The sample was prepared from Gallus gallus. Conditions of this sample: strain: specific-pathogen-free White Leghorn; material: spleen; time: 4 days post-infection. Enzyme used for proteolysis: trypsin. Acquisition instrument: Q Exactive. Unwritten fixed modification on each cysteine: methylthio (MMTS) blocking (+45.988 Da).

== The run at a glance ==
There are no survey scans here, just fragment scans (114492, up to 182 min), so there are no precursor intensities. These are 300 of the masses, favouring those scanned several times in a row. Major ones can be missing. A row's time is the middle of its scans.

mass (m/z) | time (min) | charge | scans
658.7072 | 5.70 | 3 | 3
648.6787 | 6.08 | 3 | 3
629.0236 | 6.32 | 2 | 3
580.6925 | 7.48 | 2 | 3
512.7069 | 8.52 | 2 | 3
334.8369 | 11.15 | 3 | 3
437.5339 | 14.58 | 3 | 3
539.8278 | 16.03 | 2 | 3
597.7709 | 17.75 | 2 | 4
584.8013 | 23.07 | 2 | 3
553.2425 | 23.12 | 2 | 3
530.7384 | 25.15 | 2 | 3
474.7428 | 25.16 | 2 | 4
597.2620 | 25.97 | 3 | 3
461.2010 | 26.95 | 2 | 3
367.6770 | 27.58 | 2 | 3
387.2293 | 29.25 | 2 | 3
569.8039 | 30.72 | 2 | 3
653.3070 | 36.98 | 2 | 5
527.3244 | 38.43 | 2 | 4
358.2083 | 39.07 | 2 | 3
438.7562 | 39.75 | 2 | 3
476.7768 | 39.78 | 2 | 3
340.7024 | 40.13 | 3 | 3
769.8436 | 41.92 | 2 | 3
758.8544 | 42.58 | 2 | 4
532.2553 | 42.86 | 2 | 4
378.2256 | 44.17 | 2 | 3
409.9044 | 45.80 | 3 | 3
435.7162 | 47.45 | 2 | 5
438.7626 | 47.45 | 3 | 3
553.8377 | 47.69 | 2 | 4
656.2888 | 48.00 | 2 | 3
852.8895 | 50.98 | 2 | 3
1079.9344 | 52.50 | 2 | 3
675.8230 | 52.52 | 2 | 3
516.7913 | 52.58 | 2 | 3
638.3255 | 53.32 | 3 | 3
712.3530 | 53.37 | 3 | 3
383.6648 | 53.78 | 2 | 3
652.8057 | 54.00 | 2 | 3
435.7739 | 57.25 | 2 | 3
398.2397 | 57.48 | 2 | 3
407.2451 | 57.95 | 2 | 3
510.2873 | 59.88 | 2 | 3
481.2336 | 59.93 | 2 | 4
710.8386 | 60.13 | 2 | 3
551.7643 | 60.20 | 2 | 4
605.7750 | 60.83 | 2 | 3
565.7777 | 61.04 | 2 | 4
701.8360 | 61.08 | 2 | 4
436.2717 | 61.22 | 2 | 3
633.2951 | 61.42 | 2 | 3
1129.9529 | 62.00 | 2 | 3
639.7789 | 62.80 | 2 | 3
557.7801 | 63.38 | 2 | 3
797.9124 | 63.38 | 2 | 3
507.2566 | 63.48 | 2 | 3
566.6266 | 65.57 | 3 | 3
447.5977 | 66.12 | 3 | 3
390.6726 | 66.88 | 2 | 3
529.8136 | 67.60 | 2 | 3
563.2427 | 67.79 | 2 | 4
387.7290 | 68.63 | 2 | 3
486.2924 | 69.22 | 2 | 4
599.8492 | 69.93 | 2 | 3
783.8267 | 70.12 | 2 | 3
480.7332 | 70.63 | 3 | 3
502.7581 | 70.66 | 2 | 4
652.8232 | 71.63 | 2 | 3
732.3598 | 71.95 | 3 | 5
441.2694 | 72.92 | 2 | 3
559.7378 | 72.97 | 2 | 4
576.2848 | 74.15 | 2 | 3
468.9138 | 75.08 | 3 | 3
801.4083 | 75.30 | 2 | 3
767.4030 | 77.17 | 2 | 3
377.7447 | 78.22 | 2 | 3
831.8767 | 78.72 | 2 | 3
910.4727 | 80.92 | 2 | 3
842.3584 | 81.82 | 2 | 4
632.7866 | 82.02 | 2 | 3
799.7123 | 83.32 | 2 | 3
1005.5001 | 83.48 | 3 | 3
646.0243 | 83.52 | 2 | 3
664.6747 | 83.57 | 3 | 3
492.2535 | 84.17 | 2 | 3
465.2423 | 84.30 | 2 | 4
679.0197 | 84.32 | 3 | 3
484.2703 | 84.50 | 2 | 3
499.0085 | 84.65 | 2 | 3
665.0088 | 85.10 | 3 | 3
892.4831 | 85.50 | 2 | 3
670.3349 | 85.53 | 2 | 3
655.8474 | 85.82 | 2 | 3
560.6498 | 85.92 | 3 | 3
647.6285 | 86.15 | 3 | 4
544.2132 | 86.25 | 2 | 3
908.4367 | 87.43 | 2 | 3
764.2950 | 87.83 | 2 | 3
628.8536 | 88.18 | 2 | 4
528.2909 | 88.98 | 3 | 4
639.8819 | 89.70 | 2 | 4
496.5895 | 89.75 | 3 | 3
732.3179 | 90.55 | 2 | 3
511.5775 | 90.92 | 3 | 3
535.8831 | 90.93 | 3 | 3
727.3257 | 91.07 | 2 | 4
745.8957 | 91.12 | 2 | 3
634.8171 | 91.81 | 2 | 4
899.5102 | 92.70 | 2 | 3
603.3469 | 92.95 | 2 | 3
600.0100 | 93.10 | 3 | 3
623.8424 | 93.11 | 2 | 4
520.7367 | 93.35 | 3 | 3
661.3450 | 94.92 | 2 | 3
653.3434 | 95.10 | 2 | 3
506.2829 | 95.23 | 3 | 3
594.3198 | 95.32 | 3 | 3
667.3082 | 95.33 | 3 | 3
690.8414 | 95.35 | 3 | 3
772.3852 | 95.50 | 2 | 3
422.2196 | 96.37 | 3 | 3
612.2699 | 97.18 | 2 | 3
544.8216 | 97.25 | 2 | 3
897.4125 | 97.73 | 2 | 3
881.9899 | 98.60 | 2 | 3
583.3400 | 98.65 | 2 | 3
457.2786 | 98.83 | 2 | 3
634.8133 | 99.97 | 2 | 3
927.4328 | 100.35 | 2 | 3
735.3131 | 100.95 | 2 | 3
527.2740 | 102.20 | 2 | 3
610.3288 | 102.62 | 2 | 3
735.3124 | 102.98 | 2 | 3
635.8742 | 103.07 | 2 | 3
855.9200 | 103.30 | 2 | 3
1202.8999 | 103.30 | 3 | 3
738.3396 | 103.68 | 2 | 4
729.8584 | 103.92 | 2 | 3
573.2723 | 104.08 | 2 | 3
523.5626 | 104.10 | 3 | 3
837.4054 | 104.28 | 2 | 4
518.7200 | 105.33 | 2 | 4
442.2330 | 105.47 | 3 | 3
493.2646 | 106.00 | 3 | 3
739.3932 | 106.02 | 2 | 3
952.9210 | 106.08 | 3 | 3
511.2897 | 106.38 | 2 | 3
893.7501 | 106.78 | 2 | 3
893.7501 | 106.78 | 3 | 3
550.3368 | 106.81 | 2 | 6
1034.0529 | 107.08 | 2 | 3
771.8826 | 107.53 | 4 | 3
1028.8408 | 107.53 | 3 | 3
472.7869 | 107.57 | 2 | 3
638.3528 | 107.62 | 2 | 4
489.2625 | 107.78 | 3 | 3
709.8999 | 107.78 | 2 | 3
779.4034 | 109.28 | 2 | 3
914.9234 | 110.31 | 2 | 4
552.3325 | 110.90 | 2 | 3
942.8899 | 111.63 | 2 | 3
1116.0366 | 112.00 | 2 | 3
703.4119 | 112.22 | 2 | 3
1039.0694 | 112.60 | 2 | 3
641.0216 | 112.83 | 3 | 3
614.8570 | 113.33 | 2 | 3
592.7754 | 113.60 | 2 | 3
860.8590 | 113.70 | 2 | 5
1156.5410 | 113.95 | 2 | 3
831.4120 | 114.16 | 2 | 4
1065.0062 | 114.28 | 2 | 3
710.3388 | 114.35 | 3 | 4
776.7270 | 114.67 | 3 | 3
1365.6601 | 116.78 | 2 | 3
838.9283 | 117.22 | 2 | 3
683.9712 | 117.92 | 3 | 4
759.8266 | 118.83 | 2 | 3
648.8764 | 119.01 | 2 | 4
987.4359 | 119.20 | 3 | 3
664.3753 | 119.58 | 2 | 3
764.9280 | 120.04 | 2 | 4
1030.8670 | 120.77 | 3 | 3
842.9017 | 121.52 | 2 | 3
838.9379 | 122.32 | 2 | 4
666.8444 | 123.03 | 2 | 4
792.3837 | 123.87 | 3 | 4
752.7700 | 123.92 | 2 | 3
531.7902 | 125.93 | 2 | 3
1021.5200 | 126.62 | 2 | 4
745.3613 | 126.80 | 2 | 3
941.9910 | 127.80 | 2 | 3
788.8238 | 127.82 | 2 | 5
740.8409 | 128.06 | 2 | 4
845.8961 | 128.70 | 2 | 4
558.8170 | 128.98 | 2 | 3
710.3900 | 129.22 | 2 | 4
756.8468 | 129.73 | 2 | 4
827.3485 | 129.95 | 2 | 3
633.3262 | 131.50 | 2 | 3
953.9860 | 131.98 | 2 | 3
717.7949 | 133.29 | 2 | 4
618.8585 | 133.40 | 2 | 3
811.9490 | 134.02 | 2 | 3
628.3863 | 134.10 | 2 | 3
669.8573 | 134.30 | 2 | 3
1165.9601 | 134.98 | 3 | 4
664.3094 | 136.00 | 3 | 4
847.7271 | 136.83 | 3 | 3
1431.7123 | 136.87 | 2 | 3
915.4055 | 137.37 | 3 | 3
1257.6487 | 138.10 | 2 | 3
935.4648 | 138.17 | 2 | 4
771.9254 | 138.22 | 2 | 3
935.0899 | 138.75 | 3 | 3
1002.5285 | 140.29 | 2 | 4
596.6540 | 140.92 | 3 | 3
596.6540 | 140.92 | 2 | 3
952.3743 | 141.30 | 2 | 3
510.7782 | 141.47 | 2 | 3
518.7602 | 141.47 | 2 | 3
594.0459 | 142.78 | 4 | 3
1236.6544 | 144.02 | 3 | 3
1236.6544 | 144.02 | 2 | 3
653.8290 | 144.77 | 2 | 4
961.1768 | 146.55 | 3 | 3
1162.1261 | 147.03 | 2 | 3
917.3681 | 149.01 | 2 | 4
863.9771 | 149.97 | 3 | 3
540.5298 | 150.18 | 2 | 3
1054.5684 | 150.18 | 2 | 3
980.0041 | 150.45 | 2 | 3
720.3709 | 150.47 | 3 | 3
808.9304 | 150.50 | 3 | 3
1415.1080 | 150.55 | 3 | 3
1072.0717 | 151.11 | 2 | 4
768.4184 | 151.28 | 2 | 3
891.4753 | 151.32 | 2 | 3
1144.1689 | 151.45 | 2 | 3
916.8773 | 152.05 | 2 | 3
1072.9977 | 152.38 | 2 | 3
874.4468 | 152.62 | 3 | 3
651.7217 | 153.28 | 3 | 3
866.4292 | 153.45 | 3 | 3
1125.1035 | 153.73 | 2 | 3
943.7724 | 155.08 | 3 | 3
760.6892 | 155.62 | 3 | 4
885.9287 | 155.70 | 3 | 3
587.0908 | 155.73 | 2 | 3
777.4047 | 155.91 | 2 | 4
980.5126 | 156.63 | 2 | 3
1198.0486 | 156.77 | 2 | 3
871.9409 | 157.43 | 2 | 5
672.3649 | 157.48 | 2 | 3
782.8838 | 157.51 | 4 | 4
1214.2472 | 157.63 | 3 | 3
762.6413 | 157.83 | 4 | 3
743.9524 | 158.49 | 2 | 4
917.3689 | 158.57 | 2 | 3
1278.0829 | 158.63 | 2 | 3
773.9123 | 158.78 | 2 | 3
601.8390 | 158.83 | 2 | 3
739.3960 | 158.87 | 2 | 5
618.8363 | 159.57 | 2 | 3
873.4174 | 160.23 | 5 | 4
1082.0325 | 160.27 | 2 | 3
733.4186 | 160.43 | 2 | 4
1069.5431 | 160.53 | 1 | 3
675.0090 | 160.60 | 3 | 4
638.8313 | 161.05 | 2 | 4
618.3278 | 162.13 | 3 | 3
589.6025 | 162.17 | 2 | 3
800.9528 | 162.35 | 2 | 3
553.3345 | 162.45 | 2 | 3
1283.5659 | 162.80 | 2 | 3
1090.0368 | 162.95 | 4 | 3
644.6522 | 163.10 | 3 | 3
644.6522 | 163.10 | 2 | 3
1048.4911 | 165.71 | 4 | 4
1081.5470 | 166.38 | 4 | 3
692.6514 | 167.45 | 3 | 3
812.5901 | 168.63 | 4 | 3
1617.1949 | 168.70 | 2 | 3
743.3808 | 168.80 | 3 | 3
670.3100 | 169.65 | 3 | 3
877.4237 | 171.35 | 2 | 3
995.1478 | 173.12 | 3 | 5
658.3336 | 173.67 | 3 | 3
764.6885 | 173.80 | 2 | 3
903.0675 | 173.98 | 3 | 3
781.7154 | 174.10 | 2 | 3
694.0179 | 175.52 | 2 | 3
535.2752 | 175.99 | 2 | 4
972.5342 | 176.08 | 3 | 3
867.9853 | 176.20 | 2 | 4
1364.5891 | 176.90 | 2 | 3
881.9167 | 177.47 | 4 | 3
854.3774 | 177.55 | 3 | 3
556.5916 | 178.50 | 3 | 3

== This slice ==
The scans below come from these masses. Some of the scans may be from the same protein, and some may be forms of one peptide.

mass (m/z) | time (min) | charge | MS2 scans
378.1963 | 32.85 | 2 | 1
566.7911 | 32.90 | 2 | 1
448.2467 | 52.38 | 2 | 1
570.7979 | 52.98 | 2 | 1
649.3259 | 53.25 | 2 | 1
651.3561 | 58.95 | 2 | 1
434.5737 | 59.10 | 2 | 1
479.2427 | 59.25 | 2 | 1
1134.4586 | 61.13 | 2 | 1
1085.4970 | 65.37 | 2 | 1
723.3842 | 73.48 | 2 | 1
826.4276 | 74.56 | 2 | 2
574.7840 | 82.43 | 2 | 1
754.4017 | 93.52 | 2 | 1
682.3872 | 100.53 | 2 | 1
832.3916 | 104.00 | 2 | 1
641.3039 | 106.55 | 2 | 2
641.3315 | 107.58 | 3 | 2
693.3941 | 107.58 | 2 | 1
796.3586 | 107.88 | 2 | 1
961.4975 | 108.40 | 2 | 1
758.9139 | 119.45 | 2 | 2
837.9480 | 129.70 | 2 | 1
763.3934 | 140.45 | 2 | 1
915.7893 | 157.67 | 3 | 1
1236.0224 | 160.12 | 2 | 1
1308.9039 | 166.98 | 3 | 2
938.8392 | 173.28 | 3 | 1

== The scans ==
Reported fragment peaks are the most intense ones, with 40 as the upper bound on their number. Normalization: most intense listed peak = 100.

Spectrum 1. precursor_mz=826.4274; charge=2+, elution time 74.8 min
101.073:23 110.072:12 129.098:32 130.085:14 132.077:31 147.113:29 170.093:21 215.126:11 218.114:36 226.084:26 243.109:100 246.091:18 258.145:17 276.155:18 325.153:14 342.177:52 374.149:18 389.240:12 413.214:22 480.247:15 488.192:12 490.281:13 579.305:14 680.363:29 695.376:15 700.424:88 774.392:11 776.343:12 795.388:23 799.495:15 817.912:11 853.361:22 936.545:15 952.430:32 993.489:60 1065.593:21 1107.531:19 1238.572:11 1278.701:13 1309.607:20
Candidate peptides:
#1 NMQNVEHVPLTLEK | 99%
Identified fragments: y1 = 147.113, y2 = 276.155, y3 = 389.240, y6 = 700.424, y7 = 799.495, y8 = 936.545, y9 = 1065.593, y11 = 1278.701, b2 = 246.091, b3 = 374.149, b4 = 488.192, b7 = 853.361, b8 = 952.430, y1-NH3 = 130.085, y2-H2O = 258.145, y12-NH3(2+) = 695.376, precursor-NH3(2+) = 817.912, int. QN = 243.109, int. QNV = 342.177, H immonium = 110.072

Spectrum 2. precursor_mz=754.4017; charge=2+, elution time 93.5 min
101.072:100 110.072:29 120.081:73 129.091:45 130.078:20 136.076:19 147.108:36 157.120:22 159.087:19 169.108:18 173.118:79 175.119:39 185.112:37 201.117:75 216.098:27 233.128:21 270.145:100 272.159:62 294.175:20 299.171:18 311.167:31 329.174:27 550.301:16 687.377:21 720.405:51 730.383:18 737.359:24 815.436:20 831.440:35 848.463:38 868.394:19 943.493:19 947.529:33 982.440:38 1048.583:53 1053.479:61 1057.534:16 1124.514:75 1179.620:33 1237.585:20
Candidate peptides:
#1 LSQMTVQGLQQFK | 99%
Identified fragments: y4 = 550.301, y6 = 720.405, y7 = 848.463, y8 = 947.529, y9 = 1048.583, y10 = 1179.620, y7-NH3 = 831.440, b3-H2O = 311.167, int. QGL = 299.171, Q immonium = 101.072, F immonium = 120.081

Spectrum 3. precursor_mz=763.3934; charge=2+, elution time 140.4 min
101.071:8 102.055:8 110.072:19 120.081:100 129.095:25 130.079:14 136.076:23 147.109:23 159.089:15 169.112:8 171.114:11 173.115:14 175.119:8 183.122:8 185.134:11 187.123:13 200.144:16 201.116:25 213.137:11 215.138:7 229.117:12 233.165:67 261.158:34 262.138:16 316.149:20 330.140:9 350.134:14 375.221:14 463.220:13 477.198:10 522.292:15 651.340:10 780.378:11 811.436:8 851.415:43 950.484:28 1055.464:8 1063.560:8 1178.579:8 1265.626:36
Candidate peptides:
#1 LFSDLVAEEFIDK | 99%
Identified fragments: y2 = 262.138, y3 = 375.221, y4 = 522.292, y5 = 651.340, y6 = 780.378, y7 = 851.415, y8 = 950.484, y9 = 1063.560, y10 = 1178.579, y11 = 1265.626, b2 = 261.158, b4 = 463.220, a2 = 233.165, int. VA = 171.114, int. DL = 229.117, int. SDL = 316.149, int. FSD = 350.134, int. AEEF = 477.198, E immonium = 102.055, F immonium = 120.081

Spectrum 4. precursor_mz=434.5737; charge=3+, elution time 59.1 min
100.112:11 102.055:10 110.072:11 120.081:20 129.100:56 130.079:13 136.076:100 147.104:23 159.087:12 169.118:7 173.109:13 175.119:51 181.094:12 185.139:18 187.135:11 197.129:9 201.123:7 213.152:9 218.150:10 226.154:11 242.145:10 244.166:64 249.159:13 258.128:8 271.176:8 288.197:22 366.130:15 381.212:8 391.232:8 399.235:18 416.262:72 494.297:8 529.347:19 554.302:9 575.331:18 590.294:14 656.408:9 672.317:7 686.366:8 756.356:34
Candidate peptides:
#1 DGIKEETIQLR | 90%
Identified fragments: y1 = 175.119, y3 = 416.262, y4 = 529.347, b6 = 672.317, y2-NH3 = 271.176, y3-NH3 = 399.235, E immonium = 102.055

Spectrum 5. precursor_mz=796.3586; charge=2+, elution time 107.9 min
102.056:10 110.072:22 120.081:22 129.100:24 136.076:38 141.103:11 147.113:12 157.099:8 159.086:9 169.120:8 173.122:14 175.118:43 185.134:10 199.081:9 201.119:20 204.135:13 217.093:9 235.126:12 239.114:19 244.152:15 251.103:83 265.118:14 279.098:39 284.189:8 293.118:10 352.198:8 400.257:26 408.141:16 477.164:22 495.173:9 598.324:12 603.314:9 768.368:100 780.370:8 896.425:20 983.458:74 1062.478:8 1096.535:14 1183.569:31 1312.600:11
Candidate peptides:
#1 DYESLSQPSFFDR isolated at M+1 | 99%
Identified fragments: y1 = 175.118, y6 = 768.368, y7 = 896.425, y8 = 983.458, y9 = 1096.535, y10 = 1183.569, y11 = 1312.600, b2 = 279.098, b3 = 408.141, b4 = 495.173, b4-H2O = 477.164, a2 = 251.103, E immonium = 102.056, F immonium = 120.081, Y immonium = 136.076

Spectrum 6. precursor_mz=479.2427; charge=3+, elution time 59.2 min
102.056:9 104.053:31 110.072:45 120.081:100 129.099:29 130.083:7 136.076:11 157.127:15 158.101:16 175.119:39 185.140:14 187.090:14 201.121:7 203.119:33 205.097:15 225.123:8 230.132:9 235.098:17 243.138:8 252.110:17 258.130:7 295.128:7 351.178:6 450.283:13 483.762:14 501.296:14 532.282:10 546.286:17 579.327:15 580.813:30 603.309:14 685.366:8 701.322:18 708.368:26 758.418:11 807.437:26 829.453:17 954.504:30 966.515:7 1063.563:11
Candidate peptides:
#1 MVNHFVEEFKR | 99%
Identified fragments: y1 = 175.119, y3 = 450.283, y4 = 579.327, y5 = 708.368, y6 = 807.437, y7 = 954.504, y8(2+) = 546.286, y9(2+) = 603.309, a2 = 203.119, int. NH = 252.110, int. VNH = 351.178, E immonium = 102.056, M immonium = 104.053, H immonium = 110.072, F immonium = 120.081
Likely also present: FGAPPHAGGGIGLER (3+), giving b2 = 205.097, y8 = 758.418, y9 = 829.453, y10 = 966.515, y11 = 1063.563

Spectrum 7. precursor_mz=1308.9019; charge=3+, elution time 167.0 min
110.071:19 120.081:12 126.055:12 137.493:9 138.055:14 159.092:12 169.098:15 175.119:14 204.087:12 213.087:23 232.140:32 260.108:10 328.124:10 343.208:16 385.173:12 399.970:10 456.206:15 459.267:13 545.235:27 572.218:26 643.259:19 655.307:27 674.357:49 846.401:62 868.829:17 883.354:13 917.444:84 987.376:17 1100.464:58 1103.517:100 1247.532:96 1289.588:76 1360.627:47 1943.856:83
Candidate peptides: no confident match

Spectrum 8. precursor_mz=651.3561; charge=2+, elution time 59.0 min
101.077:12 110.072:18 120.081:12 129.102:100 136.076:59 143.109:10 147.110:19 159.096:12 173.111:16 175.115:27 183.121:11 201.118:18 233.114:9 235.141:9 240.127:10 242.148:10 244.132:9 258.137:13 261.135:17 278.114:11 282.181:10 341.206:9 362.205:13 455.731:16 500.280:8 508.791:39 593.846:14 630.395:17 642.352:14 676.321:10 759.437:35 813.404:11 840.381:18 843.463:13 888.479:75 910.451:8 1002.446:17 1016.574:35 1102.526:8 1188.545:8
Candidate peptides:
#1 DGIKEETIQLR | 99%
Identified fragments: y5 = 630.395, y6 = 759.437, y7 = 888.479, y8 = 1016.574, y8(2+) = 508.791, y10(2+) = 593.846, y8-NH3(2+) = 500.280, precursor-H2O(2+) = 642.352

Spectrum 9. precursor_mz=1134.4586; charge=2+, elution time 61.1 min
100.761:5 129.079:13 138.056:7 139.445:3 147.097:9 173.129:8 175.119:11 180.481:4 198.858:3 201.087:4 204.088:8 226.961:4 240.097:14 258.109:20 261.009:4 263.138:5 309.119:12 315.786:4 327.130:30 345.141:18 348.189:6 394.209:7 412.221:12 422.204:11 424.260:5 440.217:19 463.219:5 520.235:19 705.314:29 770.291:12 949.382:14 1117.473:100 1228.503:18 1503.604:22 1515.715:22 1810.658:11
Candidate peptides:
#1 EQSICSAEEQPAEDGQGDSNK | 99%
Identified fragments: y3 = 348.189, y4 = 463.219, y5 = 520.235, y7 = 705.314, y9 = 949.382, y11 = 1117.473, y14 = 1503.604, y17 = 1810.658, b2 = 258.109, b3 = 345.141, y12-NH3 = 1228.503, b2-H2O = 240.097, b3-H2O = 327.130, b4-H2O = 440.217, int. AE = 201.087

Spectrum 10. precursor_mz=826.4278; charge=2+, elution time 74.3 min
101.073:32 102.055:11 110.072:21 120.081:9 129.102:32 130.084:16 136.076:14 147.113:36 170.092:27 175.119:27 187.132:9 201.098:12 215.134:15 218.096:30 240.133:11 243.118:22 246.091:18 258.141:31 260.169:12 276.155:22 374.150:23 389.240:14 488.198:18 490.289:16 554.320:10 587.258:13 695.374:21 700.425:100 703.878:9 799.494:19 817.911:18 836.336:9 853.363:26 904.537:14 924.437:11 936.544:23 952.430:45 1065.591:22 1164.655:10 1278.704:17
The same precursor as scan 1. Shared peaks include that scan's y1, y2, y3, y6, y7, y8, y9 and y11.
Candidate peptides:
#1 NMQNVEHVPLTLEK | 99%
Identified fragments: y1 = 147.113, y2 = 276.155, y3 = 389.240, y4 = 490.289, y6 = 700.425, y7 = 799.494, y8 = 936.544, y9 = 1065.591, y10 = 1164.655, y11 = 1278.704, y12(2+) = 703.878, b2 = 246.091, b3 = 374.150, b4 = 488.198, b5 = 587.258, b7 = 853.363, b8 = 952.430, y1-H2O = 129.102, y1-NH3 = 130.084, y12-NH3(2+) = 695.374, b7-NH3 = 836.336, a2 = 218.096, a8 = 924.437, precursor-NH3(2+) = 817.911, int. PLTLE = 554.320, E immonium = 102.055, H immonium = 110.072

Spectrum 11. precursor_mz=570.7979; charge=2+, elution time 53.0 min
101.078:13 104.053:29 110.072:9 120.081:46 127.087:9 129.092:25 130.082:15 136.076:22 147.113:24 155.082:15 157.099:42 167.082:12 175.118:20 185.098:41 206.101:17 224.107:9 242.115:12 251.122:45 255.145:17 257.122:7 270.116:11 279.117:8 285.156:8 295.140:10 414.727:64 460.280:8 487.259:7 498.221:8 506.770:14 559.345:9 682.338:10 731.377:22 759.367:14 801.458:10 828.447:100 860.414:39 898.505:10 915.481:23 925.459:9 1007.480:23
Candidate peptides:
#1 AGPSPGDVEAIK | 99%
Identified fragments: y1 = 147.113, y4 = 460.280, y5 = 559.345, y8 = 828.447, y8(2+) = 414.727, y9 = 915.481, y10(2+) = 506.770, b4-H2O = 295.140, int. GPS = 242.115, int. PGDVE = 498.221

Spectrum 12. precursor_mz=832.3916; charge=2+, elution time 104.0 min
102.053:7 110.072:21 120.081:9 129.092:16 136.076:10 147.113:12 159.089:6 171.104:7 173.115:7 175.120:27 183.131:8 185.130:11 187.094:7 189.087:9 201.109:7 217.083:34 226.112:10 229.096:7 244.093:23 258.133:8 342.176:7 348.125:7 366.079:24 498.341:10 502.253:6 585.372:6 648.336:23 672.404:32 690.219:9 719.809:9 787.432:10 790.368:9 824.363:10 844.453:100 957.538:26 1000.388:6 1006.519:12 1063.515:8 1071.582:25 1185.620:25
Candidate peptides:
#1 SECLNNIGDSSPLIR | 99%
Identified fragments: y1 = 175.120, y4 = 498.341, y5 = 585.372, y6 = 672.404, y7 = 787.432, y8 = 844.453, y9 = 957.538, y10 = 1071.582, y11 = 1185.620, b2 = 217.083, b3 = 366.079, b6-NH3 = 690.219, a2 = 189.087, int. LNN = 342.176

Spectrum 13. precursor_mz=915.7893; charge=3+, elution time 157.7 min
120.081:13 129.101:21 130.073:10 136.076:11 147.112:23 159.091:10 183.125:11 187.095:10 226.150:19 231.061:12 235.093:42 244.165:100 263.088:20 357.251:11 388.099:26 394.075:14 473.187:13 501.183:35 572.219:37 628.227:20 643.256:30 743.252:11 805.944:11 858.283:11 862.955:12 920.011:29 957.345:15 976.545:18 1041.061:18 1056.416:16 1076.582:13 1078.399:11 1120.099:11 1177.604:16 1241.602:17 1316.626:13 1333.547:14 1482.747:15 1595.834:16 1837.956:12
Candidate peptides:
#1 ICEDSAEILDSDVLDRPLNIMIPK | 99%
Identified fragments: y1 = 147.112, y2 = 244.165, y3 = 357.251, y14(2+) = 805.944, y16(2+) = 920.011, y17(2+) = 976.545, y18(2+) = 1041.061, y19(2+) = 1076.582, y20(2+) = 1120.099, y21(2+) = 1177.604, y23(2+) = 1316.626, b2 = 263.088, y1-H2O = 129.101, a2 = 235.093, int. CED = 394.075

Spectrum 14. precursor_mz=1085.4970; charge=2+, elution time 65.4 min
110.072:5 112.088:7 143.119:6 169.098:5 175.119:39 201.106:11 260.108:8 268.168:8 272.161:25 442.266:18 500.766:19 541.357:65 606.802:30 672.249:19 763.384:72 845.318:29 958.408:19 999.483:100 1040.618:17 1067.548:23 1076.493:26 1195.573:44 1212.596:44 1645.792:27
Candidate peptides:
#1 GDVEEDEAIPDSEQDIRPR | 90%
Identified fragments: y1 = 175.119, y4 = 541.357, y10 = 1212.596, y10(2+) = 606.802, y13(2+) = 763.384, y17(2+) = 999.483, b8 = 845.318, b9 = 958.408, y10-NH3 = 1195.573, precursor-H2O(2+) = 1076.493, int. PDSEQD = 672.249, R-NH3 immonium = 112.088

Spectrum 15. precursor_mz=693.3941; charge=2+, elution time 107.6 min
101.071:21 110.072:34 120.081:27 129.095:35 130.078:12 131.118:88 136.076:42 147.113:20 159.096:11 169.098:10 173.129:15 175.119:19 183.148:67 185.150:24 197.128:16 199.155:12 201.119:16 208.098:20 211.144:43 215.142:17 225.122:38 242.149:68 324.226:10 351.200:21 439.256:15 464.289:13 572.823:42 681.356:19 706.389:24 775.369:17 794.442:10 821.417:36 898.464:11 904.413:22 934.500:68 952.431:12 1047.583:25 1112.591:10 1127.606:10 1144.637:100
Candidate peptides:
#1 LQPLLDNQIGFK | 99%
Identified fragments: y1 = 147.113, y3 = 351.200, y4 = 464.289, y6 = 706.389, y7 = 821.417, y8 = 934.500, y9 = 1047.583, y10 = 1144.637, y10(2+) = 572.823, b2 = 242.149, b7 = 794.442, y10-NH3 = 1127.606, b2-NH3 = 225.122, int. PL-CO = 183.148, int. PL = 211.144, int. PLL = 324.226, int. PLLD = 439.256, int. PLLDNQ = 681.356, Q immonium = 101.071, F immonium = 120.081

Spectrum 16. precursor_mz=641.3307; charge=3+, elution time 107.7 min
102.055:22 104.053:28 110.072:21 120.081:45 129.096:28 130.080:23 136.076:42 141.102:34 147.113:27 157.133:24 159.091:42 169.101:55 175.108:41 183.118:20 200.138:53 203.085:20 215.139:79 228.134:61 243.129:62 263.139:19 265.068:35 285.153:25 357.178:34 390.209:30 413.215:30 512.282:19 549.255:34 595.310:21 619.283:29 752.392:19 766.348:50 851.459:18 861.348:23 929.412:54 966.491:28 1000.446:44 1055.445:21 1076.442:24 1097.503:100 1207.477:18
Candidate peptides:
#1 VQNAVITVPAYFNDSQR | 99%
Identified fragments: y3 = 390.209, y5 = 619.283, y6 = 766.348, y7 = 929.412, y8 = 1000.446, y9 = 1097.503, y9(2+) = 549.255, b2 = 228.134, b4 = 413.215, b5 = 512.282, a2 = 200.138, int. IT = 215.139, F immonium = 120.081, Y immonium = 136.076

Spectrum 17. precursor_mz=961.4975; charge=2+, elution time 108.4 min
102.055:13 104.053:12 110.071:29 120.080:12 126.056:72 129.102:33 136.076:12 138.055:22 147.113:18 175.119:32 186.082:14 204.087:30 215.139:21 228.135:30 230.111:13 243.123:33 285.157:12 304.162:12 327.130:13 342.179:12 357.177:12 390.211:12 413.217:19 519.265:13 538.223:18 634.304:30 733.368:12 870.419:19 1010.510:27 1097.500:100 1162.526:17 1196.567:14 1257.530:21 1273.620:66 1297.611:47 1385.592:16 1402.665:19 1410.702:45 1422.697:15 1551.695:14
The same neutral mass as scan 16, in a different charge state. Shared peaks include that scan's b2, b4, y3 and y9.
Candidate peptides:
#1 VQNAVITVPAYFNDSQR | 90%
Identified fragments: y1 = 175.119, y3 = 390.211, y9 = 1097.500, y10 = 1196.567, y11 = 1297.611, y12 = 1410.702, b2 = 228.135, b3 = 342.179, b4 = 413.217, int. NAV = 285.157, F immonium = 120.080, Y immonium = 136.076

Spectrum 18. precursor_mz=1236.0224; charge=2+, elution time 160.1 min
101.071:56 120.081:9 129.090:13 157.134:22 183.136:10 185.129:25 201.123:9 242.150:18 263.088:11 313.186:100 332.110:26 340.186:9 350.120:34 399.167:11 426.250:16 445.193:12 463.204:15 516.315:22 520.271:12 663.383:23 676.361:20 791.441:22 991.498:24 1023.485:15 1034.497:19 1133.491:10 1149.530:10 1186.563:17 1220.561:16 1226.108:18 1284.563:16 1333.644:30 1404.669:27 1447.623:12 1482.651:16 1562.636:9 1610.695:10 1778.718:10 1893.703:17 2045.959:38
Candidate peptides:
#1 LCSLLDSEDYNTCEGAFGALQK isolated at M+2 | 90%
Identified fragments: y5 = 516.315, y6 = 663.383, y8 = 791.441, y12 = 1284.563, y13 = 1447.623, y14 = 1562.636, y16 = 1778.718, b2 = 263.088, b3 = 350.120, b4 = 463.204, b3-H2O = 332.110, b4-H2O = 445.193, int. GAL = 242.150, int. ALQ = 313.186, Q immonium = 101.071, F immonium = 120.081

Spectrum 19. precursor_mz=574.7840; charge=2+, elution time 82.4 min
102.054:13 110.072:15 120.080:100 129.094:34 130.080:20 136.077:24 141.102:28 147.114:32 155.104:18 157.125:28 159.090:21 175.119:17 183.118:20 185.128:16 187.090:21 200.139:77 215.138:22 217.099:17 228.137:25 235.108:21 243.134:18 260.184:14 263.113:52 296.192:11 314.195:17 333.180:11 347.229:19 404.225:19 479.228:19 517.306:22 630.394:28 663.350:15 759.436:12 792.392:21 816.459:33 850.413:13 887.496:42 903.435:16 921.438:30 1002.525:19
Candidate peptides:
#1 NLEEAINSMK | 99%
Identified fragments: y1 = 147.114, y4 = 479.228, y6 = 663.350, y7 = 792.392, y8 = 921.438, b2 = 228.137, y8-H2O = 903.435, a2 = 200.139, E immonium = 102.054
Likely also present: FDAGELITQR (2+), giving y1 = 175.119, y3 = 404.225, y5 = 630.394, y6 = 759.436, y7 = 816.459, y8 = 887.496, y9 = 1002.525

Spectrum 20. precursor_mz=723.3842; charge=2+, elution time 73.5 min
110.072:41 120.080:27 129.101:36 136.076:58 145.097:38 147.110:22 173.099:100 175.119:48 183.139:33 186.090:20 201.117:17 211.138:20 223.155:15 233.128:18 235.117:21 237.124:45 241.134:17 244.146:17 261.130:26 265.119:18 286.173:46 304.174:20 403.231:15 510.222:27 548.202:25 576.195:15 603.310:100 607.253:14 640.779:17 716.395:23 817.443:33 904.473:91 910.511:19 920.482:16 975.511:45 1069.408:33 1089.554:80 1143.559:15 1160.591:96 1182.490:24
Candidate peptides:
#1 TAIANASTLAEVER | 99%
Identified fragments: y1 = 175.119, y3 = 403.231, y5 = 603.310, y6 = 716.395, y7 = 817.443, y8 = 904.473, y9 = 975.511, y10 = 1089.554, y11 = 1160.591, b3 = 286.173, y11-NH3 = 1143.559, a2 = 145.097

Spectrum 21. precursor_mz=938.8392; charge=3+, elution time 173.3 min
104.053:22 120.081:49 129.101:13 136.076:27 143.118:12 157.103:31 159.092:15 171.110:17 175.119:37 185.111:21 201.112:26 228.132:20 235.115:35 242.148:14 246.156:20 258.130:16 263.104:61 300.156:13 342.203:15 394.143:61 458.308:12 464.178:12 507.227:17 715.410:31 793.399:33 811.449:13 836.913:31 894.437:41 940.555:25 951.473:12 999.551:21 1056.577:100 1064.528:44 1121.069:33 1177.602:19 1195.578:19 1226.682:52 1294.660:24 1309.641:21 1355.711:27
Candidate peptides:
#1 DFMIVALDLLSGLAEGLGGNIEQLVAR | 90%
Identified fragments: y1 = 175.119, y2 = 246.156, y4 = 458.308, y6 = 715.410, y9 = 999.551, y10 = 1056.577, y12 = 1226.682, y13 = 1355.711, b2 = 263.104, b3 = 394.143, b4 = 507.227, int. NI = 228.132, int. QL = 242.148, int. ALD = 300.156, int. LDL = 342.203, M immonium = 104.053, F immonium = 120.081

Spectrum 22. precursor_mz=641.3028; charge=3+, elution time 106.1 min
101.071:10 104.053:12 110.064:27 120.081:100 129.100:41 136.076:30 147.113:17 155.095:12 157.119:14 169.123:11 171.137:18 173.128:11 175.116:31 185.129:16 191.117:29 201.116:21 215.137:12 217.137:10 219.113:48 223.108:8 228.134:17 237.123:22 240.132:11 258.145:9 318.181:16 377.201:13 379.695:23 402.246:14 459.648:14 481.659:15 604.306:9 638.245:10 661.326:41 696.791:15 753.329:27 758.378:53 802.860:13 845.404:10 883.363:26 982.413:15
Candidate peptides:
#1 FAVVITDGHVTGSPCGGMK | 90%
Identified fragments: y1 = 147.113, y6 = 638.245, y10 = 982.413, y14(2+) = 696.791, y15(2+) = 753.329, y16(2+) = 802.860, b2 = 219.113, b3 = 318.181, a2 = 191.117, int. VTG-H2O = 240.132, int. VTG = 258.145, M immonium = 104.053, F immonium = 120.081

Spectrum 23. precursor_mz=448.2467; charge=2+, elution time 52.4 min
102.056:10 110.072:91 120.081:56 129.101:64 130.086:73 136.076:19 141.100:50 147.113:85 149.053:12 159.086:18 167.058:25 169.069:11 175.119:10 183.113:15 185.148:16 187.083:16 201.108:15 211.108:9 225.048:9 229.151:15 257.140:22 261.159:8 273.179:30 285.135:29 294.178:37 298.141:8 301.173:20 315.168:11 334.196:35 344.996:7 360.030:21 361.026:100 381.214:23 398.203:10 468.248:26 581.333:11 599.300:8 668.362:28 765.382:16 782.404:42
Candidate peptides:
#1 INSLSSFK | 99%
Identified fragments: y1 = 147.113, y2 = 294.178, y3 = 381.214, y4 = 468.248, y5 = 581.333, y6 = 668.362, y7 = 782.404, b3 = 315.168, y1-H2O = 129.101, y1-NH3 = 130.086, y7-NH3 = 765.382, b2-NH3 = 211.108, b3-NH3 = 298.141, F immonium = 120.081

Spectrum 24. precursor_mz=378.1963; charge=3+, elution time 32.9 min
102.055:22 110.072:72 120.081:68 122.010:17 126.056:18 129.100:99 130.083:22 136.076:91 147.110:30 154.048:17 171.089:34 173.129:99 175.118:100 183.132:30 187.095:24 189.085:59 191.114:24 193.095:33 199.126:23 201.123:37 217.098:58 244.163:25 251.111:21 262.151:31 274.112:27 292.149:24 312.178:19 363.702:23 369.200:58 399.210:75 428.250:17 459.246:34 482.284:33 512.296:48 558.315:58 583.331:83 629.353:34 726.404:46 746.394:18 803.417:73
Candidate peptides:
#1 LSEGYAIHSR | 99%
Identified fragments: y1 = 175.118, y2 = 262.151, y3 = 399.210, y4 = 512.296, y5 = 583.331, y6 = 746.394, y7 = 803.417, b2 = 201.123, a2 = 173.129, E immonium = 102.055, H immonium = 110.072, Y immonium = 136.076
Likely also present: CEKPFLGHR (3+), giving y2 = 312.178, y3 = 369.200, y4 = 482.284, y5 = 629.353, y6 = 726.404

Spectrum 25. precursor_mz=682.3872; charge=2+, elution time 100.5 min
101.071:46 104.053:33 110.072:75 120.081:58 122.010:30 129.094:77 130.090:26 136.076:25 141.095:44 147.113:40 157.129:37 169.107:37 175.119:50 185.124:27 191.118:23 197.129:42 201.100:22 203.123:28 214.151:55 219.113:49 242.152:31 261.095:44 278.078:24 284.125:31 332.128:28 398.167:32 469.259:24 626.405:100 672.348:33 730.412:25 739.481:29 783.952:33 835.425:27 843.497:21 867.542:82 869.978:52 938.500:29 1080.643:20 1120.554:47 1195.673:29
Candidate peptides:
#1 PADNVQIPQLIR | 99%
Identified fragments: y1 = 175.119, y5 = 626.405, y6 = 739.481, y7 = 867.542, y9 = 1080.643, y10 = 1195.673, b3 = 284.125, b4 = 398.167, b8 = 835.425, Q immonium = 101.071

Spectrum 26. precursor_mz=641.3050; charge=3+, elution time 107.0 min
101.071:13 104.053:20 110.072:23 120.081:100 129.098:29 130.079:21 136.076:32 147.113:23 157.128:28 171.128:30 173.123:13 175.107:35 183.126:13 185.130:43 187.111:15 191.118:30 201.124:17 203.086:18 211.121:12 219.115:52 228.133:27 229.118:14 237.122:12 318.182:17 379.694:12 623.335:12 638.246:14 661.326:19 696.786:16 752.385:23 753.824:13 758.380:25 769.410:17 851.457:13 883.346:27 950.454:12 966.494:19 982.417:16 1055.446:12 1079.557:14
The same precursor as scan 22. Shared peaks include that scan's b2, b3, y1, y6, y10 and y14(2+).
Candidate peptides:
#1 FAVVITDGHVTGSPCGGMK | 90%
Identified fragments: y1 = 147.113, y6 = 638.246, y9 = 883.346, y10 = 982.417, y14(2+) = 696.786, b2 = 219.115, b3 = 318.182, a2 = 191.118, M immonium = 104.053, H immonium = 110.072, F immonium = 120.081

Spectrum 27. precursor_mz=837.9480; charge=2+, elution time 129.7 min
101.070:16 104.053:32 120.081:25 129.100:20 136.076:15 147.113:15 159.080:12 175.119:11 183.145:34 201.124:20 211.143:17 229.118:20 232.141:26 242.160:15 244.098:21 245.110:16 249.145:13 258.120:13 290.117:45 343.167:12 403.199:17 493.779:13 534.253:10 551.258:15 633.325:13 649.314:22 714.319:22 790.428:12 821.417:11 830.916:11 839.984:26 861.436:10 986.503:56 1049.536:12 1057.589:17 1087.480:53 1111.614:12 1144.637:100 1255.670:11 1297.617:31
Compared with scan 15, this peptide measures about 289.11 Da heavier. Shared peaks include that scan's y1, y7 and y10.
Candidate peptides:
#1 SAMLQPLLDNQIGFK | 90%
Identified fragments: y1 = 147.113, y7 = 821.417, y10 = 1144.637, b3 = 290.117, b4 = 403.199, y11-NH3 = 1255.670, Q immonium = 101.070, M immonium = 104.053, F immonium = 120.081

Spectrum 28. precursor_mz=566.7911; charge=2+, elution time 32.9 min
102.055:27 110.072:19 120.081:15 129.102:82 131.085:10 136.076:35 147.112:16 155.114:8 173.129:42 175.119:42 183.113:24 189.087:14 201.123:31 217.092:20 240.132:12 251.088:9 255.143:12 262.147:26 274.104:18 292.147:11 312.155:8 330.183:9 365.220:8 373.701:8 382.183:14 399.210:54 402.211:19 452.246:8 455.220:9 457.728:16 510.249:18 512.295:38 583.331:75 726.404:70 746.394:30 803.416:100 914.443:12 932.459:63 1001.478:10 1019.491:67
Same neutral mass as scan 24, in a different charge state and at about the same time. Recurring here: scan 24's b2, y1, y3, y4, y5, y6 and y7.
Candidate peptides:
#1 LSEGYAIHSR | 99%
Identified fragments: y1 = 175.119, y3 = 399.210, y4 = 512.295, y5 = 583.331, y6 = 746.394, y6(2+) = 373.701, y7 = 803.416, y7(2+) = 402.211, y8 = 932.459, y9 = 1019.491, y9(2+) = 510.249, b2 = 201.123, y3-NH3 = 382.183, y8-H2O = 914.443, y8-H2O(2+) = 457.728, y9-H2O = 1001.478, b2-H2O = 183.113, b3-H2O = 312.155, a2 = 173.129, int. SEG = 274.104, E immonium = 102.055, H immonium = 110.072, Y immonium = 136.076

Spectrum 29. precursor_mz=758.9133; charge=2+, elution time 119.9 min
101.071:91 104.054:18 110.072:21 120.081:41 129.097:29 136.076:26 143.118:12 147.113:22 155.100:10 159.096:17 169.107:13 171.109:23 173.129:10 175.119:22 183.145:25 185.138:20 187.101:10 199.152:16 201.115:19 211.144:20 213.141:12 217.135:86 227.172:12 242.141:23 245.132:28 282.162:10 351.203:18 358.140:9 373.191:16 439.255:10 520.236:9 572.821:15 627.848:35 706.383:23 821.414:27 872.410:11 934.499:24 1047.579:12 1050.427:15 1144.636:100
Against scan 15, the neutral mass is about 131.04 Da heavier. Recurring here: scan 15's y1, y3, y6, y7, y8, y9, y10 and y10(2+). Moved by the same mass: that scan's b2 to 373.191 (b3 here).
Candidate peptides:
#1 MLQPLLDNQIGFK | 99%
Identified fragments: y1 = 147.113, y3 = 351.203, y6 = 706.383, y7 = 821.414, y8 = 934.499, y9 = 1047.579, y10 = 1144.636, y10(2+) = 572.821, b2 = 245.132, b3 = 373.191, y11-H2O(2+) = 627.848, a2 = 217.135, int. PL = 211.144, int. PLLD = 439.255, Q immonium = 101.071, M immonium = 104.054, F immonium = 120.081

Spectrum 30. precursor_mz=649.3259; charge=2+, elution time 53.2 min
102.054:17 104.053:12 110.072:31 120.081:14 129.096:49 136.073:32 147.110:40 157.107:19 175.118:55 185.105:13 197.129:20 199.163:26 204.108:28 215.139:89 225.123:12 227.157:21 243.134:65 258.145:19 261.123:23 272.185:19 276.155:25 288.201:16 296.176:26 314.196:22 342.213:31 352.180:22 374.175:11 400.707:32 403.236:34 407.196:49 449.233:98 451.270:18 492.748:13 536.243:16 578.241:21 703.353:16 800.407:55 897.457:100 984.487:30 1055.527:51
Candidate peptides:
#1 EIASPPHDLYR | 90%
Identified fragments: y1 = 175.118, y3 = 451.270, y5 = 703.353, y5(2+) = 352.180, y6 = 800.407, y6(2+) = 400.707, y7 = 897.457, y7(2+) = 449.233, y8 = 984.487, y8(2+) = 492.748, y9 = 1055.527, b2 = 243.134, b2-H2O = 225.123, a1 = 102.054, a2 = 215.139, H immonium = 110.072, Y immonium = 136.073

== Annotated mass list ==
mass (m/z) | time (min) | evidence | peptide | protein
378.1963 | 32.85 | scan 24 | LSEGYAIHSR | PSMB1
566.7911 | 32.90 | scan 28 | LSEGYAIHSR | PSMB1
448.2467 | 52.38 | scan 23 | INSLSSFK | COL6A2
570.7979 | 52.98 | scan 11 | AGPSPGDVEAIK | SNRPA1
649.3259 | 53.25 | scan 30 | EIASPPHDLYR | COL6A2
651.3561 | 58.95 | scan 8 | DGIKEETIQLR | PSMB1
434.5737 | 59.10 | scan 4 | DGIKEETIQLR | PSMB1
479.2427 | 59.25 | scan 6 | MVNHFVEEFKR | HSPA2
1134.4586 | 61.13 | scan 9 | EQSICSAEEQPAEDGQGDSNK | SEC63
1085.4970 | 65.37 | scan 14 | GDVEEDEAIPDSEQDIRPR | TNPO1
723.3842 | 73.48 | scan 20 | TAIANASTLAEVER | SNRPA1
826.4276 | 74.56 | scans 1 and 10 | NMQNVEHVPLTLEK | PSMB1
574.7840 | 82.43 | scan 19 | NLEEAINSMK | COL6A2
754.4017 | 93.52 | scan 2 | LSQMTVQGLQQFK | SEC63
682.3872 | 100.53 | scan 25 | PADNVQIPQLIR | SEC63
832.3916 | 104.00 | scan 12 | SECLNNIGDSSPLIR | TNPO1
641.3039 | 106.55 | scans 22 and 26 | FAVVITDGHVTGSPCGGMK | COL6A2
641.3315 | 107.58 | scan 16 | VQNAVITVPAYFNDSQR | HSPA2
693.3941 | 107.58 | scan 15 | LQPLLDNQIGFK | PSMB1
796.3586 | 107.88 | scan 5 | DYESLSQPSFFDR isolated at M+1 | COL6A2
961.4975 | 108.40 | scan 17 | VQNAVITVPAYFNDSQR | HSPA2
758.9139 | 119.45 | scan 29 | MLQPLLDNQIGFK | PSMB1
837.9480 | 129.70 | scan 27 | SAMLQPLLDNQIGFK | PSMB1
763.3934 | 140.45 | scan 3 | LFSDLVAEEFIDK | COL6A2
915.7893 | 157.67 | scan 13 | ICEDSAEILDSDVLDRPLNIMIPK | TNPO1
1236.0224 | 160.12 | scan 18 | LCSLLDSEDYNTCEGAFGALQK isolated at M+2 | TNPO1
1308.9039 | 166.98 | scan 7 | unknown | -
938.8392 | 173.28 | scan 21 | DFMIVALDLLSGLAEGLGGNIEQLVAR | TNPO1

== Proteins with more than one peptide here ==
- Scans 1, 4, 8, 10, 15, 24, 27, 28 and 29: 6 peptides of Proteasome subunit beta 1 (PSMB1, A0A8V0XYZ5). These scans cover residues 53-62, 171-199 and 230-240 of its 242 residues.
- Scans 2, 9 and 25: 3 peptides of Translocation protein SEC63 homolog (SEC63, A0A8V0YP44). These scans cover residues 268-279, 369-381 and 481-501 of its 750 residues.
- Scans 3, 5, 19, 22, 23, 26 and 30: 6 peptides of Collagen alpha-2(VI) chain (COL6A2, P15988). These scans cover residues 156-174, 203-213, 681-688, 788-800, 959-968 and 1004-1016 of its 1022 residues.
- Scans 6, 16 and 17: 2 peptides of Heat shock protein family A (Hsp70) member 2 (HSPA2, A0A8V0Z8E9). These scans cover residues 129-145 and 229-239 of its 623 residues.
- Scans 11 and 20: 2 peptides of Small nuclear ribonucleoprotein A' (SNRPA1, F1NAC8). These scans cover residues 194-219 of its 255 residues.
- Scans 12, 13, 14, 18 and 21: 5 peptides of Transportin-1 (TNPO1, A0A8V0YCW3). These scans cover residues 99-113, 139-184, 326-344 and 645-671 of its 896 residues.